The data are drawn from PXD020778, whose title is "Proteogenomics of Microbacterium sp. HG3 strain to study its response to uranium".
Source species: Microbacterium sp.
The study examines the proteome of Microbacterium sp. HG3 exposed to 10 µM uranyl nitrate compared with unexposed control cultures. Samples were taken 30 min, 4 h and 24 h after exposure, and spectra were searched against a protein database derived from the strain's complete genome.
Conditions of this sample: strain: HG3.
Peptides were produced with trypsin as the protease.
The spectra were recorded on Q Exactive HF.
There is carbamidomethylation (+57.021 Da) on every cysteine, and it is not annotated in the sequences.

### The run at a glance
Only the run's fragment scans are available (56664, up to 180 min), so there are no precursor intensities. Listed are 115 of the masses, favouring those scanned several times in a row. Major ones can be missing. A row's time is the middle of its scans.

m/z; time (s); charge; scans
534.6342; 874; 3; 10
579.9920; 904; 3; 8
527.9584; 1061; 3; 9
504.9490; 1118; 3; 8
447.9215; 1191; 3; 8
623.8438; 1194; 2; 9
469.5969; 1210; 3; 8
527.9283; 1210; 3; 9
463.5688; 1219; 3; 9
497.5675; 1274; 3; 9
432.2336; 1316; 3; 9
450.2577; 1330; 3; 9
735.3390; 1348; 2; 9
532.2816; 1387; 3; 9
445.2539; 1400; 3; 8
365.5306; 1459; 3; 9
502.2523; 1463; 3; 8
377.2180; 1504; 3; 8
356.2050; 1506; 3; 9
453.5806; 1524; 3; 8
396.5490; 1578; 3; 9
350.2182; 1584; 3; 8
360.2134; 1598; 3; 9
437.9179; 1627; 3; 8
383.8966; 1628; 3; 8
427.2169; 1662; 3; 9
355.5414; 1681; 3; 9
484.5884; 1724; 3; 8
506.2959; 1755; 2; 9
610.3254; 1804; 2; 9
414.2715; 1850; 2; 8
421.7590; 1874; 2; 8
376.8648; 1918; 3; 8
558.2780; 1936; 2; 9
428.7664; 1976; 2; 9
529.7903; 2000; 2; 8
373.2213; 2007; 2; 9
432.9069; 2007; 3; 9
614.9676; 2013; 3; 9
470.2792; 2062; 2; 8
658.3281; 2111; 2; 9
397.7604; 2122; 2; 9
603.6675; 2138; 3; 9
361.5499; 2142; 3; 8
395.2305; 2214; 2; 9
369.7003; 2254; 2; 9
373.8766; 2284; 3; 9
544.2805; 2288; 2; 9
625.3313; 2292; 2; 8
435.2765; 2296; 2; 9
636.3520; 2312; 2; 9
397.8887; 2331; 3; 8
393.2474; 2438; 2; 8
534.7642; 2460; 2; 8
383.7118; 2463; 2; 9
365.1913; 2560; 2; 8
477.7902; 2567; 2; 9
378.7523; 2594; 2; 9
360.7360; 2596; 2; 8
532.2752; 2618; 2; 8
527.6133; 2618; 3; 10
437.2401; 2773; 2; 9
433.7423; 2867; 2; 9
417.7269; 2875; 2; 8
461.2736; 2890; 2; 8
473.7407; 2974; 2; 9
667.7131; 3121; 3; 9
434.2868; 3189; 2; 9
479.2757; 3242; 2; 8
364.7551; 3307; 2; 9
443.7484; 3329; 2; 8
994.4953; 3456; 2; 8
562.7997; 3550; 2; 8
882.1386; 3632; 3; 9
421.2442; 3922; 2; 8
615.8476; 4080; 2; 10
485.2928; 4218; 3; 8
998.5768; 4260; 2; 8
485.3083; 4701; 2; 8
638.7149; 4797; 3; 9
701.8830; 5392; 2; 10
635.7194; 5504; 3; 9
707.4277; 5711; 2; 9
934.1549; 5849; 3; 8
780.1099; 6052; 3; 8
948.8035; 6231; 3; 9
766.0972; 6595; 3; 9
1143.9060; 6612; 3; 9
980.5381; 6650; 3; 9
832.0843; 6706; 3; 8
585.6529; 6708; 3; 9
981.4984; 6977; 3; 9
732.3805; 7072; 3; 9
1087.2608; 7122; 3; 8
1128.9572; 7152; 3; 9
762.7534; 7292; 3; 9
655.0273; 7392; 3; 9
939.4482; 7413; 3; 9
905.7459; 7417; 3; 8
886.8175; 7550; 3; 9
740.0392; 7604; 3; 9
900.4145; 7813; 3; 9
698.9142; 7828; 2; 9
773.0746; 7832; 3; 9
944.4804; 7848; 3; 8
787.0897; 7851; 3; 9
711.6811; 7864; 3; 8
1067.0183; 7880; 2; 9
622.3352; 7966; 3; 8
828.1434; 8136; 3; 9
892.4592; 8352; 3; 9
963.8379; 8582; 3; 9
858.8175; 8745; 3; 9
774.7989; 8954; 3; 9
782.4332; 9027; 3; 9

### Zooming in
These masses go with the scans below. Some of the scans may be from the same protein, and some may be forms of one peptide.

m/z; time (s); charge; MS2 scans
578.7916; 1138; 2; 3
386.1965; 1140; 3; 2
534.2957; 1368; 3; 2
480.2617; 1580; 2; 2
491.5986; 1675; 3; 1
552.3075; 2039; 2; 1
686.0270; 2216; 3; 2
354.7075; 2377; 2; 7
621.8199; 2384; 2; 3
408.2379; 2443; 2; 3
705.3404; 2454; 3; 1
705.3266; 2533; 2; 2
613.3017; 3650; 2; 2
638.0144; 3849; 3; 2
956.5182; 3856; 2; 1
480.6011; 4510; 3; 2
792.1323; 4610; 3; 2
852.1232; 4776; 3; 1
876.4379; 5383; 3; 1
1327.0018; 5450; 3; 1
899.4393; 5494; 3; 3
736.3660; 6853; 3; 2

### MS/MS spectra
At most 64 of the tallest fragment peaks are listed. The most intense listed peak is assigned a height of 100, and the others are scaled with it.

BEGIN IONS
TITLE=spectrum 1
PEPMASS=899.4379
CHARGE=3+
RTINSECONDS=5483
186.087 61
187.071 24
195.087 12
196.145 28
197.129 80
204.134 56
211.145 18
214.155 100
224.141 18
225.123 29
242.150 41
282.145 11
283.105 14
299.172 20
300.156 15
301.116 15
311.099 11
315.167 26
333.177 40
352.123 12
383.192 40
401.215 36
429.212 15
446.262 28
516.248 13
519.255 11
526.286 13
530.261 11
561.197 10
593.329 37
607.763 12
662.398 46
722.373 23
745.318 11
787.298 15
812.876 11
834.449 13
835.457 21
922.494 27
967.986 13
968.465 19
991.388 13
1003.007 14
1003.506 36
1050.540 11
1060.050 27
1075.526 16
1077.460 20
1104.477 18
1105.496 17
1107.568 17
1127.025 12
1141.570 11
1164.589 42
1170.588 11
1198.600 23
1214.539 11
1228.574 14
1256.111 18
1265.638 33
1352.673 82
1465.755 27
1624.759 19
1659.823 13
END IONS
Leading candidate: NADGGYIADEQ(deam)TLDRIEGDGLVAFR
Estimated confidence: 75%
Fragment matches: 662.40 y6 | 834.45 y8 | 967.99 y17^2 | 1003.51 y18^2 | 1060.05 y19^2 | 1141.57 y20^2 | 1198.60 y22^2 | 1256.11 y23^2 | 186.09 b2 | 301.12 b3 | 722.37 y13-NH3^2 | 283.11 b3-H2O | 561.20 b6-NH3 | 745.32 b8-NH3 | 300.16 internal IAD

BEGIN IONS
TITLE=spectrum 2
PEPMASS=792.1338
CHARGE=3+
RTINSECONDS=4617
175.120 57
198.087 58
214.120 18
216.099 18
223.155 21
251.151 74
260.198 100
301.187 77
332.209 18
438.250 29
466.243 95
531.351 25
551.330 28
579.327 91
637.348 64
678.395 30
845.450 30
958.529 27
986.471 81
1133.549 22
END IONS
Leading candidate: ASGIHLVLATQRPSVDVVTGLIK
Estimated confidence: 90%
Fragment matches: 260.20 y2 | 531.35 y5 | 216.10 b3 | 466.24 b5 | 579.33 b6 | 678.40 b7 | 198.09 b3-H2O | 438.25 a5 | 551.33 a6 | 223.16 internal IH-CO | 251.15 internal IH

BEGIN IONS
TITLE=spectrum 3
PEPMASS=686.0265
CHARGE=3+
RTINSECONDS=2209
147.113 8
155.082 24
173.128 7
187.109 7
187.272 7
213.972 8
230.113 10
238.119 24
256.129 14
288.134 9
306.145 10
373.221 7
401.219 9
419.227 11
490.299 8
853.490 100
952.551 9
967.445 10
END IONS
Leading candidate: GPTVTQYEVEVGHGVKVEK
Estimated confidence: 90%
Fragment matches: 147.11 y1 | 853.49 y8 | 952.55 y9 | 155.08 b2 | 256.13 b3 | 238.12 b3-H2O | 230.11 internal TQ

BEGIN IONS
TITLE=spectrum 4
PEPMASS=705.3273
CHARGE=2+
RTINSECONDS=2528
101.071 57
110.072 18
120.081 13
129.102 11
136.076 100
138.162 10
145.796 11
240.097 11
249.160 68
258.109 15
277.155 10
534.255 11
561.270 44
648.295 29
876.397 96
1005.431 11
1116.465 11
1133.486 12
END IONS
Leading candidate: YLQEPMSPEGMK
Estimated confidence: 90%
Fragment matches: 561.27 y5 | 648.30 y6 | 876.40 y8 | 1005.43 y9 | 1133.49 y10 | 277.16 b2 | 534.26 b4 | 129.10 y1-H2O | 1116.47 y10-NH3 | 249.16 a2 | 240.10 internal QE-H2O | 258.11 internal QE | 101.07 immonium Q | 136.08 immonium Y

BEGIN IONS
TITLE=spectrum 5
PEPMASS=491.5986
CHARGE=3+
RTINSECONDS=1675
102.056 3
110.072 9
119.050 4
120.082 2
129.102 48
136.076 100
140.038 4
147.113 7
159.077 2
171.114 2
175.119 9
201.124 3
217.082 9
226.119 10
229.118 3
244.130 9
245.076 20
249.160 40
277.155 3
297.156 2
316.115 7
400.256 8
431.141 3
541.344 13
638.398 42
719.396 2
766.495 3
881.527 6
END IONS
Leading candidate: YIDEADKPPVAVR
Estimated confidence: 99%
Fragment matches: 175.12 y1 | 541.34 y5 | 638.40 y6 | 766.50 y7 | 881.53 y8 | 277.16 b2 | 249.16 a2 | 171.11 internal VA | 201.12 internal ID-CO | 217.08 internal DE-CO | 229.12 internal ID | 244.13 internal DK | 245.08 internal DE | 316.12 internal DEA | 431.14 internal DEAD | 102.06 immonium E | 136.08 immonium Y

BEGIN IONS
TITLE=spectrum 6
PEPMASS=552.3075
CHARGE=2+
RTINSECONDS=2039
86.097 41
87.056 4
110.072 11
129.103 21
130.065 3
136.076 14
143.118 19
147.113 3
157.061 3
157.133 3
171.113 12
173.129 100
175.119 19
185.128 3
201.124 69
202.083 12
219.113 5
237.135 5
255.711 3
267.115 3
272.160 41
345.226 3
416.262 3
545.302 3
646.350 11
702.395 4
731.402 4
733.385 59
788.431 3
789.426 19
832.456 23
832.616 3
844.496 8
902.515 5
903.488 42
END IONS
Leading candidate: SLAVSTEQLR
Estimated confidence: 99%
Fragment matches: 175.12 y1 | 416.26 y3 | 545.30 y4 | 646.35 y5 | 733.39 y6 | 832.46 y7 | 903.49 y8 | 201.12 b2 | 272.16 b3 | 173.13 a2 | 143.12 internal AV-CO | 157.13 internal LA-CO | 171.11 internal AV | 185.13 internal LA | 86.10 immonium L/I

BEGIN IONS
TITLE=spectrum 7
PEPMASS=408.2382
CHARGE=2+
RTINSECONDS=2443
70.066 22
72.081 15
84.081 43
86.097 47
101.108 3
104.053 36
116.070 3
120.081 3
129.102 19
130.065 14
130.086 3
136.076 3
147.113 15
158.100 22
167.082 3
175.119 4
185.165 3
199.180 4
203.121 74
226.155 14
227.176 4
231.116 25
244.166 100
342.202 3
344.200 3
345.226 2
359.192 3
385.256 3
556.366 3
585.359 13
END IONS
Leading candidate: MVLIDPK
Estimated confidence: 99%
Fragment matches: 147.11 y1 | 244.17 y2 | 359.19 y3 | 585.36 y5 | 231.12 b2 | 344.20 b3 | 129.10 y1-H2O | 130.09 y1-NH3 | 226.16 y2-H2O | 203.12 a2 | 199.18 internal LI-CO | 227.18 internal LI | 342.20 internal LID | 70.07 immonium P | 72.08 immonium V | 84.08 immonium K-NH3 | 86.10 immonium L/I | 101.11 immonium K | 104.05 immonium M

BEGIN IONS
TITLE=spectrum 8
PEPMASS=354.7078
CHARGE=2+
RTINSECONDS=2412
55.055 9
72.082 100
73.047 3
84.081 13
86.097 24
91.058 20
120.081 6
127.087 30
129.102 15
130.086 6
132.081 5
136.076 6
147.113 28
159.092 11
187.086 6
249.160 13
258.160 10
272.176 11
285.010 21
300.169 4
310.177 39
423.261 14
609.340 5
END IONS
Leading candidate: unassigned

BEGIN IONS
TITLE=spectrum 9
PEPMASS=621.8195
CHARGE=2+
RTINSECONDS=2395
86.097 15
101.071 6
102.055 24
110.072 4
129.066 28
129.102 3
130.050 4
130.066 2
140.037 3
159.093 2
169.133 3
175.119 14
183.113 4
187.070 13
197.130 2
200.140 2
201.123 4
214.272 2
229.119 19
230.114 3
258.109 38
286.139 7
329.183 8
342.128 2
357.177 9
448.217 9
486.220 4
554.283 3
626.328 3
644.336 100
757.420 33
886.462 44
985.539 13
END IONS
Leading candidate: AGEVELPVGSER
Estimated confidence: 99%
Fragment matches: 175.12 y1 | 448.22 y4 | 644.34 y6 | 757.42 y7 | 886.46 y8 | 985.54 y9 | 129.07 b2 | 258.11 b3 | 357.18 b4 | 486.22 b5 | 626.33 y6-H2O | 101.07 a2 | 230.11 a3 | 329.18 a4 | 169.13 internal PV-CO | 187.07 internal GE | 197.13 internal PV | 201.12 internal EV-CO | 229.12 internal EV | 286.14 internal GEV | 86.10 immonium L/I | 102.06 immonium E

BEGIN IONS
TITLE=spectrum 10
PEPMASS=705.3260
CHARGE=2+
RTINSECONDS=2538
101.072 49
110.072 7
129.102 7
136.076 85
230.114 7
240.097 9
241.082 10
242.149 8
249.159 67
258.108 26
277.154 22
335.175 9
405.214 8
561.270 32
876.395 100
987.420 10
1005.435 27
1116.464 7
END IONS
The same precursor as scan 4 and at about the same time. Recurring here: scan 4's b2, y5, y8 and y9.
Leading candidate: YLQEPMSPEGMK
Estimated confidence: 90%
Fragment matches: 335.18 y3 | 561.27 y5 | 876.40 y8 | 1005.44 y9 | 277.15 b2 | 405.21 b3 | 129.10 y1-H2O | 987.42 y9-H2O | 1116.46 y10-NH3 | 249.16 a2 | 230.11 internal QE-CO | 240.10 internal QE-H2O | 242.15 internal LQ | 258.11 internal QE | 101.07 immonium Q | 136.08 immonium Y

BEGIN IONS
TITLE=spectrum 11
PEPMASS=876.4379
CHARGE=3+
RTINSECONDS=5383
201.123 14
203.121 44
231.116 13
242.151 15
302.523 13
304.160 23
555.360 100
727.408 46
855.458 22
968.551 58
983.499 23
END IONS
Leading candidate: MVEPTSGEVEIDGESVLQGDPVALR
Estimated confidence: 60%
Fragment matches: 555.36 y5 | 727.41 y7 | 855.46 y8 | 968.55 y9 | 231.12 b2 | 203.12 a2 | 242.15 internal LQ

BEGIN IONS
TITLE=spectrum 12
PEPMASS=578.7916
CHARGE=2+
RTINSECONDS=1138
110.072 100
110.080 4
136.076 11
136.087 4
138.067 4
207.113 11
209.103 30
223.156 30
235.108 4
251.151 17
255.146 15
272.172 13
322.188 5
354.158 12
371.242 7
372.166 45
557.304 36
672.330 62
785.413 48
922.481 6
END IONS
Leading candidate: YAHIDGEVPR
Estimated confidence: 99%
Fragment matches: 272.17 y2 | 371.24 y3 | 557.30 y5 | 672.33 y6 | 785.41 y7 | 922.48 y8 | 235.11 b2 | 372.17 b3 | 255.15 y2-NH3 | 354.16 b3-H2O | 207.11 a2 | 209.10 internal AH | 223.16 internal HI-CO | 251.15 internal HI | 322.19 internal AHI | 110.07 immonium H | 136.08 immonium Y

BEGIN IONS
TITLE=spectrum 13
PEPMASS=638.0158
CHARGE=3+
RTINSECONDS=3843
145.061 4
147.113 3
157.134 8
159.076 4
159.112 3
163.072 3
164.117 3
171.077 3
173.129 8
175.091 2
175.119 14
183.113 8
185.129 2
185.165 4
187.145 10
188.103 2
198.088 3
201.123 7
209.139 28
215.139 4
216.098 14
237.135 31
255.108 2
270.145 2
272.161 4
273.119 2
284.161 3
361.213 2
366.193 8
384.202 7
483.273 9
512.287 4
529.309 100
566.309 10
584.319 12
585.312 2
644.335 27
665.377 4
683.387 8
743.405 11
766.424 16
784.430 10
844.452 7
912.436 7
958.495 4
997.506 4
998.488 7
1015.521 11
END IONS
Leading candidate: HVFVTVTLGNTVDPASVR
Estimated confidence: 99%
Fragment matches: 175.12 y1 | 529.31 y5 | 644.34 y6 | 743.41 y7 | 844.45 y8 | 958.50 y9 | 1015.52 y10 | 237.14 b2 | 384.20 b3 | 483.27 b4 | 584.32 b5 | 683.39 b6 | 784.43 b7 | 512.29 y5-NH3 | 997.51 y10-H2O | 998.49 y10-NH3 | 366.19 b3-H2O | 566.31 b5-H2O | 665.38 b6-H2O | 766.42 b7-H2O | 209.14 a2 | 159.08 internal AS | 173.13 internal VT-CO | 183.11 internal VT-H2O | 187.15 internal TL-CO | 188.10 internal NT-CO | 198.09 internal NT-H2O | 201.12 internal VT | 215.14 internal TL | 216.10 internal NT | 255.11 internal GNT-H2O | 272.16 internal TLG | 273.12 internal GNT

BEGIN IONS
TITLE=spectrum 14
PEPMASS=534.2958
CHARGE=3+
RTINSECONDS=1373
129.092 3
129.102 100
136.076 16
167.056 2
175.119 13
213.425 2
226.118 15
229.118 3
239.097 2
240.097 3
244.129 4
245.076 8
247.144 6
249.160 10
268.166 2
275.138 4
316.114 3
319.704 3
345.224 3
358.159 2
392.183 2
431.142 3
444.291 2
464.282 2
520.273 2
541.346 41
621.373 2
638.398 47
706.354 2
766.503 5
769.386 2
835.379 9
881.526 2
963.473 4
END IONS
Against scan 5, this peptide measures about 128.09 Da heavier. Recurring here: scan 5's y1, y5, y6, y7 and y8.
Leading candidate: KYIDEADKPPVAVR
Estimated confidence: 99%
Fragment matches: 175.12 y1 | 345.22 y3 | 444.29 y4 | 541.35 y5 | 638.40 y6 | 319.70 y6^2 | 766.50 y7 | 881.53 y8 | 520.27 b4 | 835.38 b7 | 963.47 b8 | 621.37 y6-NH3 | 275.14 b2-NH3 | 229.12 internal ID | 244.13 internal DK | 245.08 internal DE | 268.17 internal PVA | 316.11 internal DEA | 358.16 internal IDE | 392.18 internal YID | 431.14 internal DEAD | 136.08 immonium Y

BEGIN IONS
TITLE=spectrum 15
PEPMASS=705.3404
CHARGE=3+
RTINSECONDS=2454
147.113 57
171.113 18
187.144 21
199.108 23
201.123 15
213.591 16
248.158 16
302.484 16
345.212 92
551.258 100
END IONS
Leading candidate: (pyro)-QARPDYRPDVQEAMEPTK
Estimated confidence: 60%
Fragment matches: 147.11 y1 | 248.16 y2 | 345.21 y3 | 551.26 b5 | 171.11 internal PT-CO | 199.11 internal PT

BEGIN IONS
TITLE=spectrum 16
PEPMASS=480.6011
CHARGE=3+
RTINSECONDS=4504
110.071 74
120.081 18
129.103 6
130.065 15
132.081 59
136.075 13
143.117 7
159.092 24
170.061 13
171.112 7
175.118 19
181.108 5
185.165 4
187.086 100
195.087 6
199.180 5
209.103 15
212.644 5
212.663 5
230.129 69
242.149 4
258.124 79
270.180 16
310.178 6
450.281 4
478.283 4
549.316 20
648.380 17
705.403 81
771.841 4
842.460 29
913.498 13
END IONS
Leading candidate: AWVGLAHGVGGLFR
Estimated confidence: 99%
Fragment matches: 175.12 y1 | 549.32 y5 | 648.38 y6 | 705.40 y7 | 842.46 y8 | 913.50 y9 | 258.12 b2 | 230.13 a2 | 143.12 internal GL-CO | 171.11 internal GL | 181.11 internal AH-CO | 195.09 internal HG | 209.10 internal AH | 242.15 internal GLA | 270.18 internal VGL | 110.07 immonium H | 120.08 immonium F | 159.09 immonium W

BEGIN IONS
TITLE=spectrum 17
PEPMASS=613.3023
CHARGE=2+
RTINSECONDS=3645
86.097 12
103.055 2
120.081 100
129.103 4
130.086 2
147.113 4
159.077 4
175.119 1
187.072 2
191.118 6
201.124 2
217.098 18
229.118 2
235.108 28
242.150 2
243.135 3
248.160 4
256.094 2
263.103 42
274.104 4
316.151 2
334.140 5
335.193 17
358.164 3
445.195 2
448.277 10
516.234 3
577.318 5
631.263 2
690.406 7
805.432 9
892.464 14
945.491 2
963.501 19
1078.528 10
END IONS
Leading candidate: FDASDLEISTK
Estimated confidence: 99%
Fragment matches: 147.11 y1 | 248.16 y2 | 335.19 y3 | 448.28 y4 | 577.32 y5 | 690.41 y6 | 805.43 y7 | 892.46 y8 | 963.50 y9 | 1078.53 y10 | 263.10 b2 | 334.14 b3 | 129.10 y1-H2O | 130.09 y1-NH3 | 945.49 y9-H2O | 235.11 a2 | 159.08 internal AS | 187.07 internal DA | 201.12 internal IS | 229.12 internal DL | 243.14 internal LE | 256.09 internal DAS-H2O | 274.10 internal DAS | 316.15 internal SDL | 358.16 internal DLE | 445.20 internal SDLE | 86.10 immonium L/I | 120.08 immonium F

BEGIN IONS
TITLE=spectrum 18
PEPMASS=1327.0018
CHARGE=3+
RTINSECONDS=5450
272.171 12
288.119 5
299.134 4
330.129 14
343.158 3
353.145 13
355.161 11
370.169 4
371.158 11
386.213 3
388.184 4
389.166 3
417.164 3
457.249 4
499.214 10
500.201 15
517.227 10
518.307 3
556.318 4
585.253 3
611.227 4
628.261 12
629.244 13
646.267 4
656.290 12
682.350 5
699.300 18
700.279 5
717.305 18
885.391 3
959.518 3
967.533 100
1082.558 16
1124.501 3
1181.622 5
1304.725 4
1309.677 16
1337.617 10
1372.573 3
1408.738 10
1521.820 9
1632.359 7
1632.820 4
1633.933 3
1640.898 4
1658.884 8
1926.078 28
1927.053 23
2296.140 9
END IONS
Leading candidate: QTSAEEAPAADTEAPELENVPGIHLVQVDPNSIVANPR
Estimated confidence: 90%
Fragment matches: 272.17 y2 | 386.21 y3 | 457.25 y4 | 556.32 y5 | 967.53 y9 | 1082.56 y10 | 1181.62 y11 | 1309.68 y12 | 1408.74 y13 | 1521.82 y14 | 1658.88 y15 | 1926.08 y18 | 388.18 b4 | 517.23 b5 | 646.27 b6 | 717.31 b7 | 885.39 b9 | 1372.57 b14 | 1640.90 y15-H2O | 299.13 b3-H2O | 370.17 b4-H2O | 371.16 b4-NH3 | 499.21 b5-H2O | 500.20 b5-NH3 | 628.26 b6-H2O | 629.24 b6-NH3 | 699.30 b7-H2O | 700.28 b7-NH3 | 288.12 internal SAE | 330.13 internal AEE | 343.16 internal ENV | 355.16 internal PAAD | 389.17 internal TSAE | 518.31 internal PGIHL | 585.25 internal PAADTE

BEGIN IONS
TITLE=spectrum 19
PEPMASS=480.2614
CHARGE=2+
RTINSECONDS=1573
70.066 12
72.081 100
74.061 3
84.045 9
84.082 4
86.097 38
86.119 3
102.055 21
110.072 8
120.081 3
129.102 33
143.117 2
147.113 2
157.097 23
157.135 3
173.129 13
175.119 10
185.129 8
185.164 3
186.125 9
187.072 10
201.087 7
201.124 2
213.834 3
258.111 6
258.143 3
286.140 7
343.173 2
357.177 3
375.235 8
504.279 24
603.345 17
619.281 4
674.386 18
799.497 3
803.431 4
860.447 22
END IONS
Leading candidate: VGEAVESLR
Estimated confidence: 99%
Fragment matches: 175.12 y1 | 375.24 y3 | 504.28 y4 | 603.35 y5 | 674.39 y6 | 803.43 y7 | 860.45 y8 | 157.10 b2 | 286.14 b3 | 357.18 b4 | 129.10 a2 | 258.14 a3 | 173.13 internal SL-CO | 187.07 internal GE | 201.09 internal EA | 201.12 internal SL | 258.11 internal GEA | 72.08 immonium V | 84.05 immonium E-H2O | 86.10 immonium L/I | 102.06 immonium E

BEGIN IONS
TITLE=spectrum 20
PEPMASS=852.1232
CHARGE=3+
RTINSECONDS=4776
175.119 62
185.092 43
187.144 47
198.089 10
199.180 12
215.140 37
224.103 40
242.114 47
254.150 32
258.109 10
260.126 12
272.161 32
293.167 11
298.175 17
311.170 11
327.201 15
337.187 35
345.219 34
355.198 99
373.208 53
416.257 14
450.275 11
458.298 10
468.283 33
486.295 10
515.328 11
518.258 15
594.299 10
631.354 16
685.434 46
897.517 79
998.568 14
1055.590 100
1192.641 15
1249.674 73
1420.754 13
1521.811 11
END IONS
Leading candidate: IGTTLYGSLGATGIGHGTPDAVVAGLR
Estimated confidence: 99%
Fragment matches: 175.12 y1 | 345.22 y3 | 416.26 y4 | 515.33 y5 | 685.43 y7 | 897.52 y9 | 998.57 y10 | 1055.59 y11 | 1249.67 y13 | 272.16 b3 | 373.21 b4 | 486.30 b5 | 1192.64 b13 | 254.15 b3-H2O | 355.20 b4-H2O | 468.28 b5-H2O | 631.35 b6-H2O | 458.30 a5 | 187.14 internal TL-CO | 215.14 internal TL | 242.11 internal GTT-H2O | 260.13 internal GTT | 327.20 internal VVAG

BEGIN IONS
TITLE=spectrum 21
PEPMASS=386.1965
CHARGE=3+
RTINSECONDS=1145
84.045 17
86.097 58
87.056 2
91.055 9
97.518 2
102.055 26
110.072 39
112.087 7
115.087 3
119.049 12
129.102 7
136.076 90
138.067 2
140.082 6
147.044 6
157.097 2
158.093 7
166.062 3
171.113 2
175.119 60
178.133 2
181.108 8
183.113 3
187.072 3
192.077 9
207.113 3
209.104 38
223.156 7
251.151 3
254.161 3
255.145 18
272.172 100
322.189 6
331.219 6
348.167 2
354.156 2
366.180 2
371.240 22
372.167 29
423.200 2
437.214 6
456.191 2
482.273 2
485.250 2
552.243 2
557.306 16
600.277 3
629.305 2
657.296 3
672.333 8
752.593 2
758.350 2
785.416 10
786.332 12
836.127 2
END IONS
Same neutral mass as scan 12, at another charge and at about the same time. The peaks in common include that scan's b3, y2, y3, y5, y6 and y7.
Leading candidate: YAHIDGEVPR
Estimated confidence: 99%
Fragment matches: 175.12 y1 | 272.17 y2 | 371.24 y3 | 557.31 y5 | 672.33 y6 | 785.42 y7 | 372.17 b3 | 485.25 b4 | 600.28 b5 | 657.30 b6 | 158.09 y1-NH3 | 254.16 y2-H2O | 255.15 y2-NH3 | 482.27 y4-H2O | 354.16 b3-H2O | 207.11 a2 | 629.31 a6 | 181.11 internal AH-CO | 187.07 internal GE | 209.10 internal AH | 223.16 internal HI-CO | 251.15 internal HI | 322.19 internal AHI | 366.18 internal HID | 423.20 internal HIDG | 437.21 internal AHID | 84.05 immonium E-H2O | 86.10 immonium L/I | 102.06 immonium E | 110.07 immonium H | 112.09 immonium R-NH3 | 136.08 immonium Y

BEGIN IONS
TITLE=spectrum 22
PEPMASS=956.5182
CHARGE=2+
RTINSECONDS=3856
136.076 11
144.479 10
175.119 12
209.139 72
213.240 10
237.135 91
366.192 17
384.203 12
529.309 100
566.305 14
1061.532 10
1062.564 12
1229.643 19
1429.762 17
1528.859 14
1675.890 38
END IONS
The same neutral mass as scan 13, at another charge and at about the same time. Shared peaks include scan 13's b2, b3, y1 and y5.
Leading candidate: HVFVTVTLGNTVDPASVR
Estimated confidence: 90%
Fragment matches: 175.12 y1 | 529.31 y5 | 1229.64 y12 | 1429.76 y14 | 1675.89 y16 | 237.14 b2 | 384.20 b3 | 366.19 b3-H2O | 566.31 b5-H2O | 209.14 a2

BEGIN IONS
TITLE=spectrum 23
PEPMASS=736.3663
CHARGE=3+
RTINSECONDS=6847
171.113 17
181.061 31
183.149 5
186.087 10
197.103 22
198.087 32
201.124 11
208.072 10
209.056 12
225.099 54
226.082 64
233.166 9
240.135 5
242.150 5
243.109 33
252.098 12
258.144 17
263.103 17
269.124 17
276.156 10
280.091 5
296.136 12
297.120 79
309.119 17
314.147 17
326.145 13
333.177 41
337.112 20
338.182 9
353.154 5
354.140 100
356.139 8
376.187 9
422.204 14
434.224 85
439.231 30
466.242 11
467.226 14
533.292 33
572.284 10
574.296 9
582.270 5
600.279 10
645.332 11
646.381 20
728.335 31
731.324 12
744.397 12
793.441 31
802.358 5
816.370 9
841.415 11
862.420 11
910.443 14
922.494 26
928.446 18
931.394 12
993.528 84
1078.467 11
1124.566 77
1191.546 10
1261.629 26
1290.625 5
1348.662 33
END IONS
Leading candidate: QNAGIFDISHMAEFLVTGEK
Estimated confidence: 99%
Fragment matches: 276.16 y2 | 333.18 y3 | 434.22 y4 | 533.29 y5 | 646.38 y6 | 793.44 y7 | 922.49 y8 | 993.53 y9 | 1124.57 y10 | 1261.63 y11 | 1348.66 y12 | 862.42 y15^2 | 243.11 b2 | 314.15 b3 | 258.14 y2-H2O | 910.44 y16-NH3^2 | 225.10 b2-H2O | 226.08 b2-NH3 | 296.14 b3-H2O | 297.12 b3-NH3 | 353.15 b4-H2O | 354.14 b4-NH3 | 466.24 b5-H2O | 467.23 b5-NH3 | 728.34 b7-H2O | 841.42 b8-H2O | 928.45 b9-H2O | 171.11 internal GI | 186.09 internal NA | 201.12 internal IS | 242.15 internal AGI | 263.10 internal FD | 338.18 internal ISH | 356.14 internal SHM | 376.19 internal IFD

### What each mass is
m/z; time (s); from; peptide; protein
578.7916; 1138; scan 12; YAHIDGEVPR; -
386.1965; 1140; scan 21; YAHIDGEVPR; -
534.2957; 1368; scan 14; KYIDEADKPPVAVR; DNA translocase FtsK (A0AAJ5SEI1)
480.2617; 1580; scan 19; VGEAVESLR; -
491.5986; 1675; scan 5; YIDEADKPPVAVR; DNA translocase FtsK (A0AAJ5SEI1)
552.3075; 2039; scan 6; SLAVSTEQLR; -
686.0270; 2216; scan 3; GPTVTQYEVEVGHGVKVEK; DNA translocase FtsK (A0AAJ5SEI1)
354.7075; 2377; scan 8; unknown; -
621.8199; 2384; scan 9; AGEVELPVGSER; DNA translocase FtsK (A0AAJ5SEI1)
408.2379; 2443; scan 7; MVLIDPK; DNA translocase FtsK (A0AAJ5SEI1)
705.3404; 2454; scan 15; (pyro)-QARPDYRPDVQEAMEPTK (uncertain); DNA translocase FtsK (A0AAJ5SEI1), if the peptide is right
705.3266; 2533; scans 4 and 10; YLQEPMSPEGMK; -
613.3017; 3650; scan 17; FDASDLEISTK; Histidinol-phosphatase (A0AAJ5SGY7)
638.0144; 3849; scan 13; HVFVTVTLGNTVDPASVR; -
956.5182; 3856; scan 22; HVFVTVTLGNTVDPASVR; -
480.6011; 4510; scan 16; AWVGLAHGVGGLFR; DNA translocase FtsK (A0AAJ5SEI1)
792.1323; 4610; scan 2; ASGIHLVLATQRPSVDVVTGLIK; DNA translocase FtsK (A0AAJ5SEI1)
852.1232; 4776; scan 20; IGTTLYGSLGATGIGHGTPDAVVAGLR; -
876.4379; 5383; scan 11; MVEPTSGEVEIDGESVLQGDPVALR (uncertain); ABC-type quaternary amine transporter (A0A4Y4B3W6), if the peptide is right
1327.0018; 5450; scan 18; QTSAEEAPAADTEAPELENVPGIHLVQVDPNSIVANPR; -
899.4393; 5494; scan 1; NADGGYIADEQ(deam)TLDRIEGDGLVAFR (uncertain); -
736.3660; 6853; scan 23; QNAGIFDISHMAEFLVTGEK; -

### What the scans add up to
- Scans 2, 3, 5, 7, 9, 14 and 16: 7 peptides of DNA translocase FtsK (PWF71_09565, A0AAJ5SEI1, Microbacterium maritypicum). These scans cover residues 39-66, 420-438, 552-558, 617-628 and 667-689 of its 911 residues. Scan 15 may belong here too.